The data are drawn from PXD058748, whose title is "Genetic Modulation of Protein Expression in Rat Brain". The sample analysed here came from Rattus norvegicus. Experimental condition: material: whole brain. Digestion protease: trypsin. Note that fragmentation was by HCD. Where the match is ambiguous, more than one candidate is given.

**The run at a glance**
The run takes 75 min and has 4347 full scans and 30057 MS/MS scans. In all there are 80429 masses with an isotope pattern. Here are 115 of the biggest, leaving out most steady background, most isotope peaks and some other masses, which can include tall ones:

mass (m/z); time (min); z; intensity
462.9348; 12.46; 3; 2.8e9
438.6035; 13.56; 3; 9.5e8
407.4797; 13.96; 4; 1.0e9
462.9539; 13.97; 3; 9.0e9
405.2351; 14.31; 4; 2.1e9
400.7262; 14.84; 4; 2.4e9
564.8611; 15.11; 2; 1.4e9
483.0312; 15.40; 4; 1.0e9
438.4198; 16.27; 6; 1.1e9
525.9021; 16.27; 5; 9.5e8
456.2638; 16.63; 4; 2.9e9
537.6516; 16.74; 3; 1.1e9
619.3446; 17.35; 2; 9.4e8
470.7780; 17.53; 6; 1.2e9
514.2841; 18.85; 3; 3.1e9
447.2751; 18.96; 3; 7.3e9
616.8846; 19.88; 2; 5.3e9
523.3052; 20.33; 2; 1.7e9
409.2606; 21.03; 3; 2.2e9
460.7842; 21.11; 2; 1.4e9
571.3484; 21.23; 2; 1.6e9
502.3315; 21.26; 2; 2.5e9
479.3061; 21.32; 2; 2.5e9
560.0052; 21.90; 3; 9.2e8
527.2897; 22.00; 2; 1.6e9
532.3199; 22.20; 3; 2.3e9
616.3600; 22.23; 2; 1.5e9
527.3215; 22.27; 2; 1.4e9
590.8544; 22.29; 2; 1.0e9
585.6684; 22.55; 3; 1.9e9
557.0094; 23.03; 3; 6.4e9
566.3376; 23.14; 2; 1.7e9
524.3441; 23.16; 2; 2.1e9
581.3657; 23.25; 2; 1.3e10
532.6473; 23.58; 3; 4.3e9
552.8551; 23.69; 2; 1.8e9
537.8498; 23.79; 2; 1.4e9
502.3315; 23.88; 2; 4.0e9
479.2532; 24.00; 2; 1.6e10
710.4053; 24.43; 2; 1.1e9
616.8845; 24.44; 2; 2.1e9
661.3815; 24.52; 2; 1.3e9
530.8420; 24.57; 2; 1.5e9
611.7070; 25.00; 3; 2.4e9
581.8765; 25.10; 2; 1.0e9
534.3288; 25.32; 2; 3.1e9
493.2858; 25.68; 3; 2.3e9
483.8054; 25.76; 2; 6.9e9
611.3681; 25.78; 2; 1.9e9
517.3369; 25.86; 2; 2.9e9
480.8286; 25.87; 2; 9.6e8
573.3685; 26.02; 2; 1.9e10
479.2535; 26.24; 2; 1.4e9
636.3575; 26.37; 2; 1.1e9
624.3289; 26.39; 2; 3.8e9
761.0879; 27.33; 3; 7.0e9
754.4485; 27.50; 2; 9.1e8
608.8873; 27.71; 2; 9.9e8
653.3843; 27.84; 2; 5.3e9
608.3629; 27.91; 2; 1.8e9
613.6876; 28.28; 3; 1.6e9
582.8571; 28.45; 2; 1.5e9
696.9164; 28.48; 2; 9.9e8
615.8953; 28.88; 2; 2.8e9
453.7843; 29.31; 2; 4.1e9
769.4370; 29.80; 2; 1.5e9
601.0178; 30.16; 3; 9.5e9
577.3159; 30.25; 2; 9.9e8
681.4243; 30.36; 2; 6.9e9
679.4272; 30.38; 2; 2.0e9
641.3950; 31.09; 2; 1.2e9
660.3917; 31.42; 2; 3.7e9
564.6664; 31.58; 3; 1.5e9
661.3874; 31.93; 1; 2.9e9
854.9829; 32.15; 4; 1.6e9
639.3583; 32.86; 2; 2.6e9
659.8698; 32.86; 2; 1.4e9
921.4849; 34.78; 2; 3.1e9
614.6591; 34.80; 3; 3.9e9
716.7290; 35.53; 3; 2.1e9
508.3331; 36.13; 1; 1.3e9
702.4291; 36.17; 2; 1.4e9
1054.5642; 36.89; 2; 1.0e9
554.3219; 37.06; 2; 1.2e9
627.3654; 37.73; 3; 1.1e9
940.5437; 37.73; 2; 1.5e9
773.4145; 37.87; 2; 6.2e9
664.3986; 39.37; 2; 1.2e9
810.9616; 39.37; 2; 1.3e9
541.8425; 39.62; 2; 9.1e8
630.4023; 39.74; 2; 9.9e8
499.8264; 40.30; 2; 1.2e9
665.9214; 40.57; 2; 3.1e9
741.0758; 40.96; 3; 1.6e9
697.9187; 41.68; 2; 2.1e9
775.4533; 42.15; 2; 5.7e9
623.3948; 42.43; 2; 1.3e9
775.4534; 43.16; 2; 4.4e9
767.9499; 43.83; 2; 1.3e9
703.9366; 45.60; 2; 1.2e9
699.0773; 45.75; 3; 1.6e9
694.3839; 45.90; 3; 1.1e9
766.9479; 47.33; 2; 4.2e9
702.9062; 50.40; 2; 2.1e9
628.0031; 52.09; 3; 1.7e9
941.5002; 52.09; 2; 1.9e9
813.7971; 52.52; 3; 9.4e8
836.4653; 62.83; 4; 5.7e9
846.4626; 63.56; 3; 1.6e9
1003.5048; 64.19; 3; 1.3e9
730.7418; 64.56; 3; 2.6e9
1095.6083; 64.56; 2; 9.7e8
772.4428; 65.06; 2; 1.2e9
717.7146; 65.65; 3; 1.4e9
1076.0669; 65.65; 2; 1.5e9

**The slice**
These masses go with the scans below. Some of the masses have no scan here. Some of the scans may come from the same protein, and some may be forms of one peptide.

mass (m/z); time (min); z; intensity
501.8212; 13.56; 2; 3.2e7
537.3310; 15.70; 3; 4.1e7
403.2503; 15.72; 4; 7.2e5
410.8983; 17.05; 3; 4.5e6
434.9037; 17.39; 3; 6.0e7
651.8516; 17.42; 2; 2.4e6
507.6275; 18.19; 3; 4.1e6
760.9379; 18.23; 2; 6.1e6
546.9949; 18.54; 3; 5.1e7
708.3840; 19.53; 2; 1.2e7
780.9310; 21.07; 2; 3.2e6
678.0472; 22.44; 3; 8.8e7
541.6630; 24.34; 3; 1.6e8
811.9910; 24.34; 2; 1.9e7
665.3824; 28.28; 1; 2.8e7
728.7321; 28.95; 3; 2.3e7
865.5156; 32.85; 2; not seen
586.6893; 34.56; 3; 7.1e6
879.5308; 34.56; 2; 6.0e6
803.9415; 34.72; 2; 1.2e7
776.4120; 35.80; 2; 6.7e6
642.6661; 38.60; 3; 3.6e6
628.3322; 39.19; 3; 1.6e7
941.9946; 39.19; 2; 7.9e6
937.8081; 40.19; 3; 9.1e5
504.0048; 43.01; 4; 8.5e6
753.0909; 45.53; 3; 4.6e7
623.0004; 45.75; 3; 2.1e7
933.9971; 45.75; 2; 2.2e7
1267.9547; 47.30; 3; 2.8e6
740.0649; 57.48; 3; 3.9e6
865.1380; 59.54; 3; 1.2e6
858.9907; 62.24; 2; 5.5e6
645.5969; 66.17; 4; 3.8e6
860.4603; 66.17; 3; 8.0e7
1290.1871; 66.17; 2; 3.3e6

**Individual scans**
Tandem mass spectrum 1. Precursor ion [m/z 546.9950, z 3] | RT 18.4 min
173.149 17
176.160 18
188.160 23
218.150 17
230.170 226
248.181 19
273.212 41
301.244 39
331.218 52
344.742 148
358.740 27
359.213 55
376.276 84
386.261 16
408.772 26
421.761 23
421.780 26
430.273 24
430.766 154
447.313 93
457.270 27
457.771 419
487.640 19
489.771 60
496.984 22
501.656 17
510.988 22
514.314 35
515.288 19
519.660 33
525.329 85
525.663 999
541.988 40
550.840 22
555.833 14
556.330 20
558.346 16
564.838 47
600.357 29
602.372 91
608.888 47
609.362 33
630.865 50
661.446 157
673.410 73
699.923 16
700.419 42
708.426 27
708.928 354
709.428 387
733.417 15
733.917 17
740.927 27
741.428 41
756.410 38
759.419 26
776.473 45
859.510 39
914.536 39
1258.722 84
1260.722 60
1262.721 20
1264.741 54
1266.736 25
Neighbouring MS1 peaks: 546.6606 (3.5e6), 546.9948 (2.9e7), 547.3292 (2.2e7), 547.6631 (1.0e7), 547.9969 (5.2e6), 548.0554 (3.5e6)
Peak annotations:
y1 +K(+229.16) 376.28
y2 +A 447.31
y4 +LT 661.45
y5 +D 776.47
b1 +(+229.16)-E 359.21
b2^2 +K(+229.16) 358.74
b4^2 +M(+15.99)D 489.77
y6-CH4SO 859.51
b4-CH4SO 914.54
a1 331.22
precursor-CH4SO^3 525.66
whole tag 230.17
Putative peptide: (+229.16)-EK(+229.16)M(+15.99)DLTAK(+229.16) 0.90

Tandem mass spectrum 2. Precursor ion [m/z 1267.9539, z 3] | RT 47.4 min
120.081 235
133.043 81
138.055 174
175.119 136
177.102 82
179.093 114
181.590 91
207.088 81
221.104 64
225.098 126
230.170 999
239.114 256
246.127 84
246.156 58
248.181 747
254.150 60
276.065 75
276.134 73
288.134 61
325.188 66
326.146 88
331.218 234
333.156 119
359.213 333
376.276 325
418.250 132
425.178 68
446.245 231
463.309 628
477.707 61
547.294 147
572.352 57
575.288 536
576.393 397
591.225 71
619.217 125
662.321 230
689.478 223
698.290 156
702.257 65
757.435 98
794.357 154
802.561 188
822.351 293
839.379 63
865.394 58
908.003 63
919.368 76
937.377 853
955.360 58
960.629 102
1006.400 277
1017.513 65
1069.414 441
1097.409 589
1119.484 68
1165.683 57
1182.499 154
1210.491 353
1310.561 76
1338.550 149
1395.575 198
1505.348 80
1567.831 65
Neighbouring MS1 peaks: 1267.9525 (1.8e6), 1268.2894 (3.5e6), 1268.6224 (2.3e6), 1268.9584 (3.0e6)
Peak annotations:
y1 +K(+229.16) 376.28
y2 +S 463.31
y3 +I 576.39
y4 +L 689.48
y5 +L 802.56
y7 +GT 960.63
b1 +(+229.16)-E 359.21
b2 +S 446.25
b3 +E 575.29
b4 +S 662.32
b5 +C(+57.02) 822.35
b6 +D 937.38
b7 +C(+57.02) 1097.41
b8 +L 1210.49
b9 +Q 1338.55
b10 +G 1395.58
b6-H2O 919.37
a1 331.22
a2 418.25
a3 547.29
a5 794.36
a7 1069.41
a8 1182.50
a9 1310.56
int(HS-H2O) 207.09
int(TH-H2O) 221.10
int(HS) 225.10
int(TH) 239.11
int(C(+57.02)D) 276.07
int(FQ) 276.13
int(THS) 326.15
int(QGF) 333.16
Imm-F 120.08
Imm-C(cam) 133.04
whole tag 230.17
Putative peptide: (+229.16)-ESESC(+57.02)DC(+57.02)LQGFQLTHSLGGGTGSGM(+15.99)GTLLISK(+229.16) 0.99

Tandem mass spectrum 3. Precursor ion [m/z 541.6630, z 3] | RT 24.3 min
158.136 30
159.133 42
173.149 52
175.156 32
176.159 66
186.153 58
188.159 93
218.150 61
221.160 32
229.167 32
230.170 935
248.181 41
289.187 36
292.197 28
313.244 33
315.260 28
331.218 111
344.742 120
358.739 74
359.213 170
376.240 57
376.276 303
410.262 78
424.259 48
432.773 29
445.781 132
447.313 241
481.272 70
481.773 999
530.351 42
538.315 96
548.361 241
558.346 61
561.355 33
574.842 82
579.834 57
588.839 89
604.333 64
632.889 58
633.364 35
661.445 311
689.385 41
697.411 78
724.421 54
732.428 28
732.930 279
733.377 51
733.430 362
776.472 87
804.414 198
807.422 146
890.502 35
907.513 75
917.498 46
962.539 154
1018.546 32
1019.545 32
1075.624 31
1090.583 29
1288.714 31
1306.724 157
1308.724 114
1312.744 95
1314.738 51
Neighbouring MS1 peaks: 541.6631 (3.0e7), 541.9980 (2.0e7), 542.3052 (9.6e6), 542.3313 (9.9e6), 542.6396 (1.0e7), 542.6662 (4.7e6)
Against scan 1, the neutral mass is about 16.00 Da lighter. Recurring here: scan 1's b1, b2^2, y1, y2, y4 and y5. Moved by the same mass, divided by the ion's charge: scan 1's b4^2 to 481.77.
Peak annotations:
y1 +K(+229.16) 376.28
y2 +A 447.31
y3 +T 548.36
y4 +L 661.45
y5 +D 776.47
y6 +M 907.51
y7^2 +K(+229.16) 632.89
b1 +(+229.16)-E 359.21
b2^2 +K(+229.16) 358.74
b3^2 +M 424.26
b4 +D 962.54
b4^2 481.77
b5 +L 1075.62
b5^2 538.32
b6^2 +T 588.84
y3-H2O 530.35
b6-H2O^2 579.83
a1 331.22
int(K(+229.16)MD) 604.33
whole tag 230.17
Putative peptide: (+229.16)-EK(+229.16)MDLTAK(+229.16) 0.99

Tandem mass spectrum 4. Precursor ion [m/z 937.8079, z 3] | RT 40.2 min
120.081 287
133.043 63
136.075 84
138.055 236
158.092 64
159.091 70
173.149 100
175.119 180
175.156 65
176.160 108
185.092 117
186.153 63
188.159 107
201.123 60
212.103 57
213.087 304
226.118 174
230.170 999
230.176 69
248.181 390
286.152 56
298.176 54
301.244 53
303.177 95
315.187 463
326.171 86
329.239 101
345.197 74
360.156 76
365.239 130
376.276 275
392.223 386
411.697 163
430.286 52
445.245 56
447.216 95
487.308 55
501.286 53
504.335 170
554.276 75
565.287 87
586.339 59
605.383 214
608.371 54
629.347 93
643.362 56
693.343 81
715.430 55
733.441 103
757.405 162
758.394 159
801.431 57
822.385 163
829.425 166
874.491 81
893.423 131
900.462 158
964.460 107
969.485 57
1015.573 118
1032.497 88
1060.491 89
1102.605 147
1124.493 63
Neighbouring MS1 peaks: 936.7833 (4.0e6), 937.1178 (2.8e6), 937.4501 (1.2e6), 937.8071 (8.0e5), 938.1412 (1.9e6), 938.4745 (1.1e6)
Peak annotations:
y1 +K(+229.16) 376.28
y2 +Q 504.34
y3 +T 605.38
y4 +Q 733.44
y7 +GPQ 1015.57
y8 +S 1102.61
b3 +(+229.16)-M(+15.99)TS 565.29
b4 +Q 693.34
b5 +E 822.39
b6 +A 893.42
b7 +A 964.46
b8 +C(+57.02) 1124.49
y2-NH3 487.31
y4-H2O 715.43
b3-CH4SO 501.29
b4-CH4SO 629.35
b6-CH4SO 829.43
b7-CH4SO 900.46
b8-CH4SO 1060.49
int(PDI) 326.17
int(FPD) 360.16
Imm-F 120.08
Imm-C(cam) 133.04
whole tag 230.17
Putative peptide: (+229.16)-M(+15.99)TSQEAAC(+57.02)FPDIISGPQQTQK(+229.16) 0.99

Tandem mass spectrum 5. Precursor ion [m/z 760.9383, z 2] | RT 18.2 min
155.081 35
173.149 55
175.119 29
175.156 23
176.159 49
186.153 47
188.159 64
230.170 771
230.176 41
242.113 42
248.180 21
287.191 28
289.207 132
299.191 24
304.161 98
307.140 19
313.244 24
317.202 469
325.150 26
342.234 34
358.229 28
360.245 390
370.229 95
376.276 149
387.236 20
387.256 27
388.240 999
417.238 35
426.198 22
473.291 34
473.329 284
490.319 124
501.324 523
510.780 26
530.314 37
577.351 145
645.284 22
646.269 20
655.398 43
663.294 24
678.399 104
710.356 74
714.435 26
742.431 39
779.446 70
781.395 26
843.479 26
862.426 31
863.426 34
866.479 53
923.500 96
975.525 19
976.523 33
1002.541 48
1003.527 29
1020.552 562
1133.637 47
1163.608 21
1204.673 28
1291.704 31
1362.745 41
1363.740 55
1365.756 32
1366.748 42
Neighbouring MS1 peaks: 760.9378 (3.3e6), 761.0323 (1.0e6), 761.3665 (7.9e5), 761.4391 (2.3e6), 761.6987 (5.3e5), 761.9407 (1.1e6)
Peak annotations:
y1 +K(+229.16) 376.28
y2 +N 490.32
y3 +S 577.35
y4 +T 678.40
y5 +T 779.45
y6 +S 866.48
y7 +G 923.50
y8 +P 1020.55
y8^2 510.78
y9 +L 1133.64
y10 +A 1204.67
b1 +(+229.16)-S 317.20
b2 +A 388.24
b3 +L 501.32
b5 +PG 655.40
b6 +S 742.43
b7 +T 843.48
y2-NH3 473.29
y8-H2O 1002.54
y8-NH3 1003.53
b2-H2O 370.23
a1 289.21
a2 360.25
a3 473.33
a6 714.44
int(PG) 155.08
int(PGS) 242.11
whole tag 230.17
Putative peptide: (+229.16)-SALPGSTTSNK(+229.16) 0.99

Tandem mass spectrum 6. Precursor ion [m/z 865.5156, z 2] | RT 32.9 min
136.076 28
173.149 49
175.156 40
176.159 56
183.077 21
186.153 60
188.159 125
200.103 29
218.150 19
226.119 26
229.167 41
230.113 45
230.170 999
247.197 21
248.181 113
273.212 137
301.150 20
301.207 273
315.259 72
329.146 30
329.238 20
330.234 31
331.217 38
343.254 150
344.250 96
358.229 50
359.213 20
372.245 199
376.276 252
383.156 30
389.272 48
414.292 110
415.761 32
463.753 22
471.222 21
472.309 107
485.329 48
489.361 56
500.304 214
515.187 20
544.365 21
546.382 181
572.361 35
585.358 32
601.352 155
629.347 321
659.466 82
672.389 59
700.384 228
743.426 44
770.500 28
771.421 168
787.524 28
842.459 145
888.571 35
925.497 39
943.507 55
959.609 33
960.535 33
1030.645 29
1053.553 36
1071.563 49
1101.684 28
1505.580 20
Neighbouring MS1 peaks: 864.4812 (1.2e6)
Peak annotations:
y1 +K(+229.16) 376.28
y2 +L 489.36
y3 +G 546.38
y4 +L 659.47
y5 +Q 787.52
y6 +T 888.57
y7 +A 959.61
y8 +A 1030.65
y9 +A 1101.68
b1 +(+229.16)-A 301.21
b2 +A 372.25
b3 +Q 500.30
b4 +E 629.35
b5 +A 700.38
b6 +A 771.42
b7 +A 842.46
b8 +T 943.51
b9 +Q 1071.56
y5-NH3 770.50
b8-H2O 925.50
b9-H2O 1053.55
a1 273.21
a2 344.25
a3 472.31
a4 601.35
a5 672.39
a6 743.43
int(AQ) 200.10
int(TQ) 230.11
int(ATQ) 301.15
int(AQE) 329.15
whole tag 230.17
Putative peptide: (+229.16)-AAQEAAATQLGLK(+229.16) 0.99

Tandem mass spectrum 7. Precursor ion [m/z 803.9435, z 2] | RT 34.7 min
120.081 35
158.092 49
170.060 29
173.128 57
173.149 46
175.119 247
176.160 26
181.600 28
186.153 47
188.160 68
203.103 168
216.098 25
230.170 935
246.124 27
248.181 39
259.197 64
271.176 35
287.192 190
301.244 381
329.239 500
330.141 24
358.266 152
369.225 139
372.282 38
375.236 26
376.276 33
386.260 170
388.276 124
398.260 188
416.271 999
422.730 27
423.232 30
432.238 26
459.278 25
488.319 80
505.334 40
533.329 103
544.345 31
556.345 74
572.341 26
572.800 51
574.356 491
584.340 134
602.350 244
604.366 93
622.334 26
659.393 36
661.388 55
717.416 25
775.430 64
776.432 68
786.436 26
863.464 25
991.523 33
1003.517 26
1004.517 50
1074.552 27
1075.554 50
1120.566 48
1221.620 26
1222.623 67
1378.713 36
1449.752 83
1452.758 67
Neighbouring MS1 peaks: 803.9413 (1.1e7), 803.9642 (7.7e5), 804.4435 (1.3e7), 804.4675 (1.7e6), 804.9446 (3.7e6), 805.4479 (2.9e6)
Peak annotations:
y1 +R 175.12
y3 +SI 375.24
y4 +L 488.32
y9 1003.52
y10 +A 1074.55
y11 +F 1221.62
b1 +(+229.16)-G 287.19
b2 +V 386.26
b3 +F 533.33
b4 +A 604.37
b5 +G 661.39
b6 +N 775.43
y1-NH3 158.09
y2-NH3 271.18
a1 259.20
a2 358.27
a3 505.33
int(NSQ) 330.14
Imm-F 120.08
whole tag 230.17
Putative peptide: (+229.16)-GVFAGNSQELSIR 0.99

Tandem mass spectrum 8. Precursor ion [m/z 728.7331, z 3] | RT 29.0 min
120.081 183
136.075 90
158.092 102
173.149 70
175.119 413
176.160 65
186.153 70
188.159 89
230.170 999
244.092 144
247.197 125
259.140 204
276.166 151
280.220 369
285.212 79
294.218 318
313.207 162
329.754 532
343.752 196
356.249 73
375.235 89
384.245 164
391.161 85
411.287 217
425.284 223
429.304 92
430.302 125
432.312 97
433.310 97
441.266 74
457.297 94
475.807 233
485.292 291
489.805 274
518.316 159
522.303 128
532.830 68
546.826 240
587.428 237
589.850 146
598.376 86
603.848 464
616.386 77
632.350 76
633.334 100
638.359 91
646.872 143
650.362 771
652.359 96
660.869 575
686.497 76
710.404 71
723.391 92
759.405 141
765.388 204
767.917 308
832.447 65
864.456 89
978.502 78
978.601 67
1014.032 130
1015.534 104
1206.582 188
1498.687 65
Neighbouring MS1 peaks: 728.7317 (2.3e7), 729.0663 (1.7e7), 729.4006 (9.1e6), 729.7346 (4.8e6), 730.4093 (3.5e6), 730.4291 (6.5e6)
Peak annotations:
y1 +R 175.12
y2 +T 276.17
y3 +V 375.24
y4 +F 522.30
y5 +Q 650.36
y6 +D 765.39
y7 +V 864.46
y8 +N 978.50
y11 +GGN 1206.58
y13 +YE 1498.69
b1 +(+229.16)-K(+229.16) 587.43
b1^2 294.22
b2 +V 686.50
b2^2 343.75
b3^2 +Y 425.28
b4 +E 978.60
b4^2 489.81
b5^2 +G 518.32
b6^2 +G 546.83
b7^2 +N 603.85
b8^2 +N 660.87
b9^2 +V 710.40
b10^2 +D 767.92
y1-NH3 158.09
y2-NH3 259.14
y5-H2O 632.35
y5-NH3 633.33
b8-NH3^2 652.36
b10-NH3^2 759.41
int(DQ) 244.09
int(DQF) 391.16
Imm-F 120.08
Imm-Y 136.08
whole tag 230.17
Putative peptide: (+229.16)-K(+229.16)VYEGGNNVDQFVTR 0.99

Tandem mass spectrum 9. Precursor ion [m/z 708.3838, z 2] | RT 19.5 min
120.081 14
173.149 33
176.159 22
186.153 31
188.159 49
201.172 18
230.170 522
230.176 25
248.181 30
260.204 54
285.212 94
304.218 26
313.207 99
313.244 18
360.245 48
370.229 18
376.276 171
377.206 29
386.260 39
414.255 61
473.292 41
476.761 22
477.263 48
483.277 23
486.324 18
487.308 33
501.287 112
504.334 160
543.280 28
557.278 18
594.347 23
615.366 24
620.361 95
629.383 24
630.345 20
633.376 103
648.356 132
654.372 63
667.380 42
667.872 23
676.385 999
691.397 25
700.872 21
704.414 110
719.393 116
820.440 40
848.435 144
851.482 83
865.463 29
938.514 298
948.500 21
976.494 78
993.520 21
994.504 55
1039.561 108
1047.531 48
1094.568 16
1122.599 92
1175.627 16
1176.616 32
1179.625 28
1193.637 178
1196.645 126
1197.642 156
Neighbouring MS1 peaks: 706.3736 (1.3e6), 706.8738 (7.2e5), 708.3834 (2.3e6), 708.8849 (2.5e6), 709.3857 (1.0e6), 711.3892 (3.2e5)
Peak annotations:
y1 +K(+229.16) 376.28
y2 +Q 504.33
y3 +E 633.38
y4 +A 704.41
y5 +F 851.48
y6 +S 938.51
y7 +T 1039.56
b1 +(+229.16)-M(+15.99) 377.21
y2-H2O 486.32
y2-NH3 487.31
y3-H2O 615.37
b2-CH4SO 414.26
b3-CH4SO 501.29
b4-CH4SO 648.36
b5-CH4SO 719.39
b6-CH4SO 848.44
b7-CH4SO 976.49
precursor-CH4SO^2 676.39
Imm-F 120.08
whole tag 230.17
Putative peptide: (+229.16)-M(+15.99)TSFAEQK(+229.16) 0.99

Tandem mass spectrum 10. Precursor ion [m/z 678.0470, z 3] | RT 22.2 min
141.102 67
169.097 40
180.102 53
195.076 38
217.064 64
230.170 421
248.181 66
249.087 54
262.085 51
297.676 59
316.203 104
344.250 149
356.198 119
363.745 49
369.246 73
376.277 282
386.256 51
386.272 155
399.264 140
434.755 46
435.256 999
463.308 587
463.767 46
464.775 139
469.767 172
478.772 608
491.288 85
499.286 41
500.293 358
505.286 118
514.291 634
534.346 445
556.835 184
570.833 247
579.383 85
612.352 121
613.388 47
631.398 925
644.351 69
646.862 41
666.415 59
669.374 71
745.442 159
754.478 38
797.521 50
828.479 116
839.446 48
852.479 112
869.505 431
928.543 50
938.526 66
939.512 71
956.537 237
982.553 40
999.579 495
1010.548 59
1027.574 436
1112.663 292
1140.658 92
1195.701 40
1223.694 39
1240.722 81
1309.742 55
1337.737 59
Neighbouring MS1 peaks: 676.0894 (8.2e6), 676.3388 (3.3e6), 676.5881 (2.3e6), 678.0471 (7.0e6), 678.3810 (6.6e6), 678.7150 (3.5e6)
Peak annotations:
y1 +K(+229.16) 376.28
y2 +S 463.31
y3 +A 534.35
y4 +P 631.40
y4^2 316.20
y5 +N 745.44
b1 +(+229.16)-R 386.27
b5 754.48
b6 +D 869.51
b6^2 435.26
b7 +S 956.54
b7^2 478.77
b8 +A 1027.57
b8^2 514.29
b9 +I 1140.66
b9^2 570.83
b10^2 +M(+15.99) 644.35
y4-H2O 613.39
y6-CH4SO 828.48
b3-NH3 579.38
b4-NH3 666.42
b6-NH3 852.48
b7-H2O 938.53
b7-NH3 939.51
b7-H2O^2 469.77
b8-NH3 1010.55
b8-H2O^2 505.29
b10-CH4SO 1223.69
b11-CH4SO 1337.74
a7 928.54
a8 999.58
a9 1112.66
int(PA-CO) 141.10
int(PA) 169.10
int(M(+15.99)N) 262.09
whole tag 230.17
Putative peptide: (+229.16)-RPISADSAIM(+15.99)NPASK(+229.16) 0.99

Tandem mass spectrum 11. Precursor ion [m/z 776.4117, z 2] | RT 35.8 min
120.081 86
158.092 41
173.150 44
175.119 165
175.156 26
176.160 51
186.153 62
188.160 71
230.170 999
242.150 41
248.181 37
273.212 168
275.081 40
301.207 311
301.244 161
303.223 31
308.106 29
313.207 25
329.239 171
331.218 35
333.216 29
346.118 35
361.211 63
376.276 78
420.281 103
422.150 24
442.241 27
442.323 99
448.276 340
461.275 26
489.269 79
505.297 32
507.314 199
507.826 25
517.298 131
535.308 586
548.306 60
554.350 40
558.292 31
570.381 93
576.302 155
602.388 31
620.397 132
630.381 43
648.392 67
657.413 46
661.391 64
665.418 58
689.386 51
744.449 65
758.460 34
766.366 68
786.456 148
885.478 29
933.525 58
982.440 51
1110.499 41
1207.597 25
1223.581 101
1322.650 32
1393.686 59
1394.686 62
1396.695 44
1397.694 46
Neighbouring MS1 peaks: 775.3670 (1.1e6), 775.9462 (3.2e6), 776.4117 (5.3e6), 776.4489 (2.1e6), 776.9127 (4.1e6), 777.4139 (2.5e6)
Peak annotations:
y1 +R 175.12
y6 766.37
y8 +SE 982.44
y9 +Q 1110.50
y10 +L 1223.58
b1 +(+229.16)-V 329.24
b2 +L 442.32
b3 +Q 570.38
b4 +S 657.41
b5 +E 786.46
b6 +F 933.53
b8 +C(+57.02)N 1207.60
y1-NH3 158.09
y4-NH3 442.24
a1 301.24
a5 758.46
int(C(+57.02)NA) 346.12
int(FC(+57.02)N) 422.15
Imm-F 120.08
whole tag 230.17
Putative peptide: (+229.16)-VLQSEFC(+57.02)NAVR 0.99

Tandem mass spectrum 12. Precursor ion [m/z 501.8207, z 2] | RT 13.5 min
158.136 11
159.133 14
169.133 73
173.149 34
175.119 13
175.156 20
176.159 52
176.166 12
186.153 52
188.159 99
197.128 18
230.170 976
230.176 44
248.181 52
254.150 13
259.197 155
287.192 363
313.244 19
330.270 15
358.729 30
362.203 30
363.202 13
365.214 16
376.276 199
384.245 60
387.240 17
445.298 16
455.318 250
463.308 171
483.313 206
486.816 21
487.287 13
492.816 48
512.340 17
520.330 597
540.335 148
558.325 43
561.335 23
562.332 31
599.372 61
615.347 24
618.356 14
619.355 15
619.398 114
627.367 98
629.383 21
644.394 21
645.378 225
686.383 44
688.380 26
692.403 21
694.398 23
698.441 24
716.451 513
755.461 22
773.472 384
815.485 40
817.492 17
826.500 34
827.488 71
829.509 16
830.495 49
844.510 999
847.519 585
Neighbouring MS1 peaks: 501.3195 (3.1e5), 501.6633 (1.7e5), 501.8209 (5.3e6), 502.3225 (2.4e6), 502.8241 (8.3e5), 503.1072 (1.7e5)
Peak annotations: none
Putative peptide: none found

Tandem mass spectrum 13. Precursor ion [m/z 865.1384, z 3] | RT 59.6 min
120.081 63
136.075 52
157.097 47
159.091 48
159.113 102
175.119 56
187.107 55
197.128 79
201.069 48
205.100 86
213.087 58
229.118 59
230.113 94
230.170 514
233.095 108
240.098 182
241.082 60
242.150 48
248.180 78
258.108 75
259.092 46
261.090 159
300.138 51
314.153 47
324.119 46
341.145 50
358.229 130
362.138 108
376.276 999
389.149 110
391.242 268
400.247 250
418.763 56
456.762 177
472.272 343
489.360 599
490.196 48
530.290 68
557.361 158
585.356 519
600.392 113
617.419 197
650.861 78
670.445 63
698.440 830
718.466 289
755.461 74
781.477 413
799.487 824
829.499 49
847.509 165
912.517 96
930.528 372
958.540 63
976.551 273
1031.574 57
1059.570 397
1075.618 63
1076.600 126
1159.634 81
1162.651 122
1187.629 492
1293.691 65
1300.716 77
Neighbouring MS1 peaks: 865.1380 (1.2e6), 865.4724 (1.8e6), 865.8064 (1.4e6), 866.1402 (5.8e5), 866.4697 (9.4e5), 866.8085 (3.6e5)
Peak annotations:
y1 +K(+229.16) 376.28
y2 +I 489.36
y3 +Q 617.42
y4 +T 718.47
y5 +E 847.51
y6 +E 976.55
y7 +V 1075.62
y8 +S 1162.65
y9 +M 1293.69
b1 +(+229.16)-Q 358.23
b2 +N 472.27
b3 +L 585.36
b4 +L 698.44
b5 +T 799.49
b6 +M 930.53
b7 +E 1059.57
b8 +Q 1187.63
b9 +I 1300.72
y3-NH3 600.39
y5-H2O 829.50
y6-H2O 958.54
b5-H2O 781.48
b6-H2O 912.52
a3 557.36
a4 670.45
a7 1031.57
a8 1159.63
int(SV-CO) 159.11
int(SV) 187.11
int(TM-CO) 205.10
int(VE) 229.12
int(TQ) 230.11
int(TM) 233.10
int(EQ-H2O) 240.10
int(EE-H2O) 241.08
int(QI) 242.15
int(EQ) 258.11
int(EE) 259.09
int(ME) 261.09
int(TME) 362.14
int(MEQ) 389.15
int(TMEQ) 490.20
whole tag 230.17
Putative peptide: (+229.16)-QNLLTMEQIMSVEETQIK(+229.16) 0.99

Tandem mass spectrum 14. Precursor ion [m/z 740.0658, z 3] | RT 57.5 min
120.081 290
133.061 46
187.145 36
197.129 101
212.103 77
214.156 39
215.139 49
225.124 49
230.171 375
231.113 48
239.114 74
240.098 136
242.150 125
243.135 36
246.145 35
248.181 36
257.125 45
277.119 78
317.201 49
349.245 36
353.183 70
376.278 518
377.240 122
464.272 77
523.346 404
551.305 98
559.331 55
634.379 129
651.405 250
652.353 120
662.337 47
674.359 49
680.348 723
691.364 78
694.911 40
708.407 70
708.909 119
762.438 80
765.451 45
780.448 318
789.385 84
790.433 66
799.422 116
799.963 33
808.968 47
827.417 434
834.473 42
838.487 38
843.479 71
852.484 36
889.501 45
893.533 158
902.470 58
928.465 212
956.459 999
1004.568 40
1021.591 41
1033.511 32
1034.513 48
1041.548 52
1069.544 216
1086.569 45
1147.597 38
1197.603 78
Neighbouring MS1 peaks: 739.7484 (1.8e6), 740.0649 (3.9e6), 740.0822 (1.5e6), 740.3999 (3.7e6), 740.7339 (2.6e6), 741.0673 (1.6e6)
Peak annotations:
y1 +K(+229.16) 376.28
y2 +F 523.35
y3 +Q 651.41
y4 +E 780.45
y5 +L 893.53
y6 +Q 1021.59
b1 +(+229.16)-F 377.24
b2 +S 464.27
b3 +S 551.31
b4 +E 680.35
b5 +F 827.42
b6 +E 956.46
b7 +L 1069.54
b8 +Q 1197.60
y3-NH3 634.38
y4-H2O 762.44
y6-NH3 1004.57
b4-H2O 662.34
a1 349.25
a4 652.35
a5 799.42
a6 928.47
a7 1041.55
int(LQ-CO) 214.16
int(EL-CO) 215.14
int(EL-H2O) 225.12
int(LQ) 242.15
int(EL) 243.14
int(QQ) 257.13
int(EF) 277.12
Imm-F 120.08
whole tag 230.17
Putative peptide: (+229.16)-FSSEFELQQLEQFK(+229.16) 0.99

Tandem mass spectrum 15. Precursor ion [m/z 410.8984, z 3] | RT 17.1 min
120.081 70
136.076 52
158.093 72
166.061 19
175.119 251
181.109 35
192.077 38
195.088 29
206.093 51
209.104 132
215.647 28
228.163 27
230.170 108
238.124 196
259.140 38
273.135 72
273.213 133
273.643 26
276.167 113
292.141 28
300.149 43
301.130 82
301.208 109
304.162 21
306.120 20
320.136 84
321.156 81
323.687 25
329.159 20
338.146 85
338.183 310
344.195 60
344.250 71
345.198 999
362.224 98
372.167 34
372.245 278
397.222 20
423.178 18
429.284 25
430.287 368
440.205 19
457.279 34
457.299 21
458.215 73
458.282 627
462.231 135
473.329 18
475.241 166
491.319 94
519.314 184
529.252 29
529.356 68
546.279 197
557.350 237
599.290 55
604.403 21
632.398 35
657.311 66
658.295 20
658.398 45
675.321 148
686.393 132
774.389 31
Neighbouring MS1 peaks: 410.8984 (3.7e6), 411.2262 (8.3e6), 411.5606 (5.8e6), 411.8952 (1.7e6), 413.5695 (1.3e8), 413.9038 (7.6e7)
Peak annotations:
y1 +R 175.12
y2 +T 276.17
y4 +GE 462.23
y5 +H 599.29
y5^2 300.15
b1 +(+229.16)-A 301.21
b2 +A 372.25
b3 +F 519.31
b4 +L 632.40
y1-NH3 158.09
y2-NH3 259.14
a1 273.21
a2 344.25
a3 491.32
a4 604.40
Imm-F 120.08
whole tag 230.17
Putative peptide: (+229.16)-AAFLHGETR 0.99
Further peaks fit a co-eluting peptide: (+229.16)-DIVEAHYR (3+), giving y2 338.18, b2 458.28, y3 475.24, y4 546.28, b3 557.35, y5 675.32, b4 686.39, y6 774.39

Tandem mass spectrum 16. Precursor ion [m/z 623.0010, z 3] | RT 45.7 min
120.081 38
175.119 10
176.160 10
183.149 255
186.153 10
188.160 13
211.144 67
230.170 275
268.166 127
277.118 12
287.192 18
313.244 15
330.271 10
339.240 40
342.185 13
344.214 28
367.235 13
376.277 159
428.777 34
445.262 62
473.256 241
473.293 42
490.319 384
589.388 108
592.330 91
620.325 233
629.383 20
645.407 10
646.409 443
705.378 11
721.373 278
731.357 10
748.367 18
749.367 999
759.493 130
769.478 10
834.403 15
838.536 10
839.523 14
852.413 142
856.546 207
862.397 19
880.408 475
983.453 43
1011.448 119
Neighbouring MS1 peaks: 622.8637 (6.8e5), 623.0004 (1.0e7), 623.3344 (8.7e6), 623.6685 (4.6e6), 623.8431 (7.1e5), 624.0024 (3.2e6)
Peak annotations:
y1 +K(+229.16) 376.28
y2 +N 490.32
y3 +V 589.39
y4 +G 646.41
y5 +L 759.49
y6 +P 856.55
y6^2 428.78
b1 +(+229.16)-G 287.19
b2 +G 344.21
b3 +E 473.26
b4 +F 620.33
b5 +E 749.37
b6 +M 880.41
b7 +M 1011.45
y2-NH3 473.29
y4-NH3 629.38
y6-NH3 839.52
b5-H2O 731.36
b6-H2O 862.40
a3 445.26
a4 592.33
a5 721.37
a6 852.41
a7 983.45
int(PL-CO) 183.15
int(PL) 211.14
int(PLG) 268.17
int(EF) 277.12
int(MPL) 342.19
int(PLGV) 367.24
Imm-F 120.08
whole tag 230.17
Putative peptide: (+229.16)-GGEFEMMPLGVNK(+229.16) 0.99

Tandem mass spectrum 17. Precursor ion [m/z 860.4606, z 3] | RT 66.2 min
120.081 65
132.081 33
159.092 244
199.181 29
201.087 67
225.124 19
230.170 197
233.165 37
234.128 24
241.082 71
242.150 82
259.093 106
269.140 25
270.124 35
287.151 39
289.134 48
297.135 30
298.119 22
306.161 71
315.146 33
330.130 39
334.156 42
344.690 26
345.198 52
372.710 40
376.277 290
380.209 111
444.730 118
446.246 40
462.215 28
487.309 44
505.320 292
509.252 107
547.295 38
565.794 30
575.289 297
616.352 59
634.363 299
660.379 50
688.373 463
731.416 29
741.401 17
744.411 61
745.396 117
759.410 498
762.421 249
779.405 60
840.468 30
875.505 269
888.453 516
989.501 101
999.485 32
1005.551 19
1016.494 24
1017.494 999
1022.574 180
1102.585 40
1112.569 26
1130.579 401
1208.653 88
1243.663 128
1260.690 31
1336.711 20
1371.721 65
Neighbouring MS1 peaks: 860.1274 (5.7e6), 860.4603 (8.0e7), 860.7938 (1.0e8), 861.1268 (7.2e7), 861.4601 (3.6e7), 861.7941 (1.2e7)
Peak annotations:
y1 +K(+229.16) 376.28
y2 +E 505.32
y3 +E 634.36
y4 +Q 762.42
y5 +L 875.51
y6 +F 1022.57
y7 +W 1208.65
y8 +Q 1336.71
b1 +(+229.16)-D 345.20
b2 +T 446.25
b3 +E 575.29
b4 +L 688.37
b5 +A 759.41
b6 +E 888.45
b7 +E 1017.49
b8 +L 1130.58
b9 +L 1243.66
b10 +Q 1371.72
y2-H2O 487.31
y3-H2O 616.35
y4-H2O 744.41
y4-NH3 745.40
y4-H2O^2 372.71
y6-NH3 1005.55
b5-H2O 741.40
b7-H2O 999.49
b8-H2O 1112.57
a3 547.30
a4 660.38
a5 731.42
a7 989.50
a8 1102.59
int(AE) 201.09
int(EE-H2O) 241.08
int(LQ) 242.15
int(EE) 259.09
int(QW-CO) 287.15
int(WF-CO) 306.16
int(QW) 315.15
int(AEE) 330.13
int(WF) 334.16
int(QWF) 462.22
Imm-F 120.08
Imm-W 159.09
whole tag 230.17
Putative peptide: (+229.16)-DTELAEELLQWFLQEEK(+229.16) 0.99

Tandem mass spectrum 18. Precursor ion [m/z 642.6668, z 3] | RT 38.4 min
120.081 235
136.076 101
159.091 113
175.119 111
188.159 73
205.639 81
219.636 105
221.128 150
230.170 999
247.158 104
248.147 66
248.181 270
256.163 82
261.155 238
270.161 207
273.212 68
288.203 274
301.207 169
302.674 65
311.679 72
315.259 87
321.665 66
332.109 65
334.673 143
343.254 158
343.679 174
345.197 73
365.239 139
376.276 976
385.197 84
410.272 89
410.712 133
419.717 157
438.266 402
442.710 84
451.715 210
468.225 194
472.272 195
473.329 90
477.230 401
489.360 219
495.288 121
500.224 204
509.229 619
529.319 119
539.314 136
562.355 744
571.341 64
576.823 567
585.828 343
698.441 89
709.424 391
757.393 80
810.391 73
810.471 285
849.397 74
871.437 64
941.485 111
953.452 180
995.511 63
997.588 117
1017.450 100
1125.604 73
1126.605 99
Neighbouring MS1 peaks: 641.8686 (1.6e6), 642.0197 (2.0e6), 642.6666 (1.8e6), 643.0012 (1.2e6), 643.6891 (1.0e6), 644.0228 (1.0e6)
Peak annotations:
y1 +K(+229.16) 376.28
y2 +W 562.36
y3 +F 709.42
y4 +T 810.47
b1 +(+229.16)-A 301.21
b2 +H 438.27
b2^2 219.64
b3 +T 539.31
b3^2 270.16
b4^2 +M(+15.99) 343.68
b6^2 +TD 451.72
b7 +D 1017.45
b7^2 509.23
b3-H2O^2 261.16
b4-H2O^2 334.67
b5-H2O^2 385.20
b6-H2O^2 442.71
b7-CH4SO 953.45
b7-H2O^2 500.22
a1 273.21
a2 410.27
int(TDD) 332.11
Imm-F 120.08
Imm-W 159.09
whole tag 230.17
Putative peptide: (+229.16)-AHTM(+15.99)TDDVTFWK(+229.16) 0.99

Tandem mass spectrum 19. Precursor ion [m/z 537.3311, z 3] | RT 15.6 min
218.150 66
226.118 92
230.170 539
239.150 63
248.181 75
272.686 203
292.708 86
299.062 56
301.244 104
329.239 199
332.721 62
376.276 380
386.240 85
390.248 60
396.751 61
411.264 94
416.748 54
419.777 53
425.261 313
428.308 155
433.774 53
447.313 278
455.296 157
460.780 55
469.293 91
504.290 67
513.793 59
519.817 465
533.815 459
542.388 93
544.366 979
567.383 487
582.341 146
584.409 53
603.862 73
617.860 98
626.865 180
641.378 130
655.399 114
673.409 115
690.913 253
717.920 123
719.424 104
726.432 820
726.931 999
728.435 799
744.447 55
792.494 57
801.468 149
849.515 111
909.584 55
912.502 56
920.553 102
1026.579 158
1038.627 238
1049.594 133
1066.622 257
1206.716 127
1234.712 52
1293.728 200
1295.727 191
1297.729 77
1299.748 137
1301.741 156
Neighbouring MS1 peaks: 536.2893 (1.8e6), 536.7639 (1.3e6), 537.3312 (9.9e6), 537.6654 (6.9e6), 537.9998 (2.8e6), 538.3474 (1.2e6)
Peak annotations:
y1 +K(+229.16) 376.28
y2 +A 447.31
y3 +P 544.37
y3^2 272.69
y4 +E 673.41
y5 +A 744.45
y6 +G 801.47
y8 +PQ 1026.58
y8^2 513.79
y10^2 +VR 641.38
b1 +(+229.16)-V 329.24
b2 +V 428.31
b3 +R 584.41
b3^2 292.71
b6^2 +PQG 433.77
b7^2 +A 469.29
b8 +E 1066.62
b8^2 533.82
b9^2 +P 582.34
b10 +A 1234.71
b10^2 617.86
y4-H2O 655.40
y5-H2O 726.43
y7-NH3 912.50
b3-NH3 567.38
b4-NH3^2 332.72
b5-NH3 792.49
b5-NH3^2 396.75
b6-NH3 849.52
b6-NH3^2 425.26
b7-NH3 920.55
b7-NH3^2 460.78
b8-NH3 1049.59
a1 301.24
a8 1038.63
a10 1206.72
int(PQ) 226.12
whole tag 230.17
Putative peptide: (+229.16)-VVRPQGAEPAK(+229.16) 0.99

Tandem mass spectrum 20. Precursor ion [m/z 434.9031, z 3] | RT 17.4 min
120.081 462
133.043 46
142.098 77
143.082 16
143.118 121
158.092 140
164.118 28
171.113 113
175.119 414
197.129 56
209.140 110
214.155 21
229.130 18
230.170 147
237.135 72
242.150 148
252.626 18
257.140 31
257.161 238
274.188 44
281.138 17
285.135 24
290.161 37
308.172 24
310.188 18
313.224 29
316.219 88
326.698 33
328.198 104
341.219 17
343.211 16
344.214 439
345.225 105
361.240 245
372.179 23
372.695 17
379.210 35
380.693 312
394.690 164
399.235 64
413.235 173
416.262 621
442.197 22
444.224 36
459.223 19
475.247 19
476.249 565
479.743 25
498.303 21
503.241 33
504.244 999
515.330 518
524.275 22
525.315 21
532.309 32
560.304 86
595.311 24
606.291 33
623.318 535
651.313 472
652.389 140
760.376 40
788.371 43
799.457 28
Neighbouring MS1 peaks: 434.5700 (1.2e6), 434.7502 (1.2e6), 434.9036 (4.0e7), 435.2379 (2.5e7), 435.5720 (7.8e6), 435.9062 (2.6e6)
Peak annotations:
y1 +R 175.12
y2 +V 274.19
y3 +A 345.23
y4 +A 416.26
y5 +V 515.33
y6 +H 652.39
y6^2 326.70
y7 +F 799.46
b1 +(+229.16)-N 344.21
b2 +C(+57.02) 504.24
b3 +F 651.31
b4 +H 788.37
b4^2 394.69
b5^2 +V 444.22
b6^2 +A 479.74
y1-NH3 158.09
y2-NH3 257.16
y3-NH3 328.20
y4-NH3 399.24
y5-NH3 498.30
a1 316.22
a2 476.25
a3 623.32
a4 760.38
int(AA) 143.08
int(VA-CO) 143.12
int(VA) 171.11
int(HV-CO) 209.14
int(HV) 237.14
int(VAA) 242.15
int(FH-CO) 257.14
int(FH) 285.14
int(HVA) 308.17
int(VAAV) 341.22
int(HVAA) 379.21
Imm-F 120.08
Imm-C(cam) 133.04
whole tag 230.17
Putative peptide: (+229.16)-NC(+57.02)FHVAAVR 0.99

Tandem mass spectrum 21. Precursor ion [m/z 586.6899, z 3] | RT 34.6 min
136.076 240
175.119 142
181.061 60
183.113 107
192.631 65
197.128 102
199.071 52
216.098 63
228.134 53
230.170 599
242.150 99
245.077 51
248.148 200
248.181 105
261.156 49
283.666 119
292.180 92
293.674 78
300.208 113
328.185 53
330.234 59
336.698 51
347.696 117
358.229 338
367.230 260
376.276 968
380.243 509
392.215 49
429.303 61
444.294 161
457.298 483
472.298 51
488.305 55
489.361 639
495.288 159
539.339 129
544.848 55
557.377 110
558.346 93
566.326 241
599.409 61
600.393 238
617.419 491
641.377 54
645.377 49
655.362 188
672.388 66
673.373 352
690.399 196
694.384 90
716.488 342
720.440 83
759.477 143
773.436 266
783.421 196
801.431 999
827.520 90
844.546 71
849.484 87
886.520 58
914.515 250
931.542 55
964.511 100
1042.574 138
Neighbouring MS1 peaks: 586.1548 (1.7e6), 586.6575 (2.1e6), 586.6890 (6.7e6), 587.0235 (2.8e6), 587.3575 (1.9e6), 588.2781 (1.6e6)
Peak annotations:
y1 +K(+229.16) 376.28
y2 +L 489.36
y3 +Q 617.42
y4 +V 716.49
y5 +Q 844.55
b1 +(+229.16)-Q 358.23
b2 +V 457.30
b4 +ES 673.37
b5 +Q 801.43
b6 +L 914.52
b7 +Q 1042.57
y3-H2O 599.41
y3-NH3 600.39
y5-NH3 827.52
b4-H2O 655.36
b5-H2O 783.42
a1 330.23
a2 429.30
a3 558.35
a4 645.38
a5 773.44
a6 886.52
int(SQ) 216.10
int(QV) 228.13
int(QL) 242.15
whole tag 230.17
Putative peptide: (+229.16)-QVESQLQVQLK(+229.16) 0.99

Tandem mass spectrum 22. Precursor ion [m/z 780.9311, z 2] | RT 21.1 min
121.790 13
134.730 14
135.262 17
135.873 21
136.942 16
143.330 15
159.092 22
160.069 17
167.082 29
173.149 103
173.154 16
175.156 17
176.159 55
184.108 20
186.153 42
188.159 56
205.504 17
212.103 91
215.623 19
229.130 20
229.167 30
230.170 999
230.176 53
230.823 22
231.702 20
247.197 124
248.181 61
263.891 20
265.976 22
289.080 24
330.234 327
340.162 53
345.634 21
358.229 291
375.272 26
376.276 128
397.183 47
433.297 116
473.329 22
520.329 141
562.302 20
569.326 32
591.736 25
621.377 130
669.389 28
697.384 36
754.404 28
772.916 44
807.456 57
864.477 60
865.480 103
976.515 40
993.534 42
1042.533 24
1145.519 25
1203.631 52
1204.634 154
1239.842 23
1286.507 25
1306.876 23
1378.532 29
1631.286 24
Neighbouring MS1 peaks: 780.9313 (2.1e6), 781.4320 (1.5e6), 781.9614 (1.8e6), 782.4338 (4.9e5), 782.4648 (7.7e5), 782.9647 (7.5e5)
Peak annotations:
y1 +K(+229.16) 376.28
y2 +G 433.30
y3 +S 520.33
y4 +T 621.38
y5 +W 807.46
y6 +G 864.48
y9 +PNQ 1203.63
b1 +(+229.16)-Q 358.23
b3 +PN 569.33
b4 +Q 697.38
b5 +G 754.40
a1 330.23
a4 669.39
int(PNQ) 340.16
int(PNQG) 397.18
Imm-W 159.09
whole tag 230.17
Putative peptide: (+229.16)-QPNQGWTSGK(+229.16) 0.99

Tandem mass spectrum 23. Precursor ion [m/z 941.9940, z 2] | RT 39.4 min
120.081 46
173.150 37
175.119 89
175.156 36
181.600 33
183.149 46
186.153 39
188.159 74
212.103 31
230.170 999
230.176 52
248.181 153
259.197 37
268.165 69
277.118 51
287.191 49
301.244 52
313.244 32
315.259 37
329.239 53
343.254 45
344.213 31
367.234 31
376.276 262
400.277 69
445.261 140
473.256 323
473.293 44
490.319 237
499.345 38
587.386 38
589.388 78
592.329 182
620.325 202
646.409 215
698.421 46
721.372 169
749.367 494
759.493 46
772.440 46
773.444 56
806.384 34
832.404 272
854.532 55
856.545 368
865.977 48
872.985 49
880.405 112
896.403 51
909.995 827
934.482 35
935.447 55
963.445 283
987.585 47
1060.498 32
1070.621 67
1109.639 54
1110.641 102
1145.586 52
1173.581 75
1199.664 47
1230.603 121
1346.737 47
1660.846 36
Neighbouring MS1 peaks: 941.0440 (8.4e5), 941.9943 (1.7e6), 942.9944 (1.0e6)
Relative to scan 16, the neutral mass is about 15.99 Da heavier. Recurring here: that scan's b4, b5, y1, y2, y3, y4, y5 and y6. Shifted by that mass: scan 16's b6 to 896.40.
Peak annotations:
y1 +K(+229.16) 376.28
y2 +N 490.32
y3 +V 589.39
y4 +G 646.41
y5 +L 759.49
y6 +P 856.55
y7 +M 987.59
b1 +(+229.16)-G 287.19
b2 +G 344.21
b3 +E 473.26
b4 +F 620.33
b5 +E 749.37
b6 +M(+15.99) 896.40
y2-NH3 473.29
y8-CH4SO 1070.62
y9-CH4SO 1199.66
y10-CH4SO 1346.74
b6-CH4SO 832.40
b7-CH4SO 963.45
b8-CH4SO 1060.50
b9-CH4SO 1173.58
b10-CH4SO 1230.60
a1 259.20
a3 445.26
a4 592.33
a5 721.37
precursor-CH4SO^2 910.00
int(PLG) 268.17
int(PLGV) 367.23
Imm-F 120.08
whole tag 230.17
Putative peptide: (+229.16)-GGEFEM(+15.99)MPLGVNK(+229.16) 0.98

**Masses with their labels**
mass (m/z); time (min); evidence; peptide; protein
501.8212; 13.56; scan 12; unassigned; -
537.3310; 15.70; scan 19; (+229.16)-VVRPQGAEPAK(+229.16); Camsap2
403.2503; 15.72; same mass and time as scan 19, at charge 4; (+229.16)-VVRPQGAEPAK(+229.16); Camsap2
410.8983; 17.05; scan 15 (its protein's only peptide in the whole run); (+229.16)-AAFLHGETR; Rpp30 (rests on one peptide)
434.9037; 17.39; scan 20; (+229.16)-NC(+57.02)FHVAAVR; Necab2
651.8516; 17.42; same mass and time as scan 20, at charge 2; (+229.16)-NC(+57.02)FHVAAVR; Necab2
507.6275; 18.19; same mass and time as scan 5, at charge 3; (+229.16)-SALPGSTTSNK(+229.16); Tnrc6b
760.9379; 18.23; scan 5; (+229.16)-SALPGSTTSNK(+229.16); Tnrc6b
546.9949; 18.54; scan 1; (+229.16)-EK(+229.16)M(+15.99)DLTAK(+229.16); Mdh1
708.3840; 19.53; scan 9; (+229.16)-M(+15.99)TSFAEQK(+229.16); Camsap2
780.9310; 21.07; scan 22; (+229.16)-QPNQGWTSGK(+229.16); Tnrc6b
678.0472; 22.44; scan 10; (+229.16)-RPISADSAIM(+15.99)NPASK(+229.16); Cltc
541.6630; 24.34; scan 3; (+229.16)-EK(+229.16)MDLTAK(+229.16); Mdh1
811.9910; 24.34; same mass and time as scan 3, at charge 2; (+229.16)-EK(+229.16)MDLTAK(+229.16); Mdh1
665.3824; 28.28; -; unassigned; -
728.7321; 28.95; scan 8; (+229.16)-K(+229.16)VYEGGNNVDQFVTR; Necab2
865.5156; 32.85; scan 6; (+229.16)-AAQEAAATQLGLK(+229.16); Ppox
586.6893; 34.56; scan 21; (+229.16)-QVESQLQVQLK(+229.16); Rnf214
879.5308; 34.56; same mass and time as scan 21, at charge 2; (+229.16)-QVESQLQVQLK(+229.16); Rnf214
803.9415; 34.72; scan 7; (+229.16)-GVFAGNSQELSIR; Ppox
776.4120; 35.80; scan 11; (+229.16)-VLQSEFC(+57.02)NAVR; Lin7c
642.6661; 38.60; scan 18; (+229.16)-AHTM(+15.99)TDDVTFWK(+229.16); Cltc
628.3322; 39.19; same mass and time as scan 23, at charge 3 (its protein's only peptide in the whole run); (+229.16)-GGEFEM(+15.99)MPLGVNK(+229.16); Mug1 (rests on one peptide)
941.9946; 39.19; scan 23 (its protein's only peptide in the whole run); (+229.16)-GGEFEM(+15.99)MPLGVNK(+229.16); Mug1 (rests on one peptide)
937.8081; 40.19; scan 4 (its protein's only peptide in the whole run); (+229.16)-M(+15.99)TSQEAAC(+57.02)FPDIISGPQQTQK(+229.16); Kdm1a (rests on one peptide)
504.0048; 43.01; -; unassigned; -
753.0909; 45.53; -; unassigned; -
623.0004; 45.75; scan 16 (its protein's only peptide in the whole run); (+229.16)-GGEFEMMPLGVNK(+229.16); Mug1 (rests on one peptide)
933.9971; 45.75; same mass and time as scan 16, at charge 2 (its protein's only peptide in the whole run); (+229.16)-GGEFEMMPLGVNK(+229.16); Mug1 (rests on one peptide)
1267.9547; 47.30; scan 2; (+229.16)-ESESC(+57.02)DC(+57.02)LQGFQLTHSLGGGTGSGM(+15.99)GTLLISK(+229.16); Tubb2a (or a close relative)
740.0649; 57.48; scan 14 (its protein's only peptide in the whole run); (+229.16)-FSSEFELQQLEQFK(+229.16); Anpep (rests on one peptide)
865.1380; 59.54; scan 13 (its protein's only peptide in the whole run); (+229.16)-QNLLTMEQIMSVEETQIK(+229.16); Grk3 (rests on one peptide)
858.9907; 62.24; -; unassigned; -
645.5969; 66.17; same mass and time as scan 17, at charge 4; (+229.16)-DTELAEELLQWFLQEEK(+229.16); Cltc
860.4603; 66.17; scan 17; (+229.16)-DTELAEELLQWFLQEEK(+229.16); Cltc
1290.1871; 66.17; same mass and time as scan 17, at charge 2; (+229.16)-DTELAEELLQWFLQEEK(+229.16); Cltc

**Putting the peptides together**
- Scans 5 and 22: 2 peptides of Trinucleotide repeat containing adaptor 6B (Tnrc6b, A0A0G2K6R0). These scans cover residues 265-275 and 773-782 of its 1875 residues.
- Scans 6 and 7: 2 peptides of Amine oxidase (Ppox, D3ZVN7). These scans cover residues 180-192 and 403-415 of its 488 residues.
- Scans 8 and 20: 2 peptides of N-terminal EF-hand calcium-binding protein 2 (Necab2, F1LQY6). These scans cover residues 156-170 and 321-329 of its 389 residues.
- Scans 9 and 19: 2 peptides of Calmodulin-regulated spectrin-associated protein 2 (Camsap2, D4AEC2). These scans cover residues 346-356 and 680-687 of its 1470 residues.
- Scans 10, 17 and 18: 3 peptides of Clathrin heavy chain 1 (Cltc, P11442). These scans cover residues 64-78, 101-112 and 1546-1562 of its 1675 residues.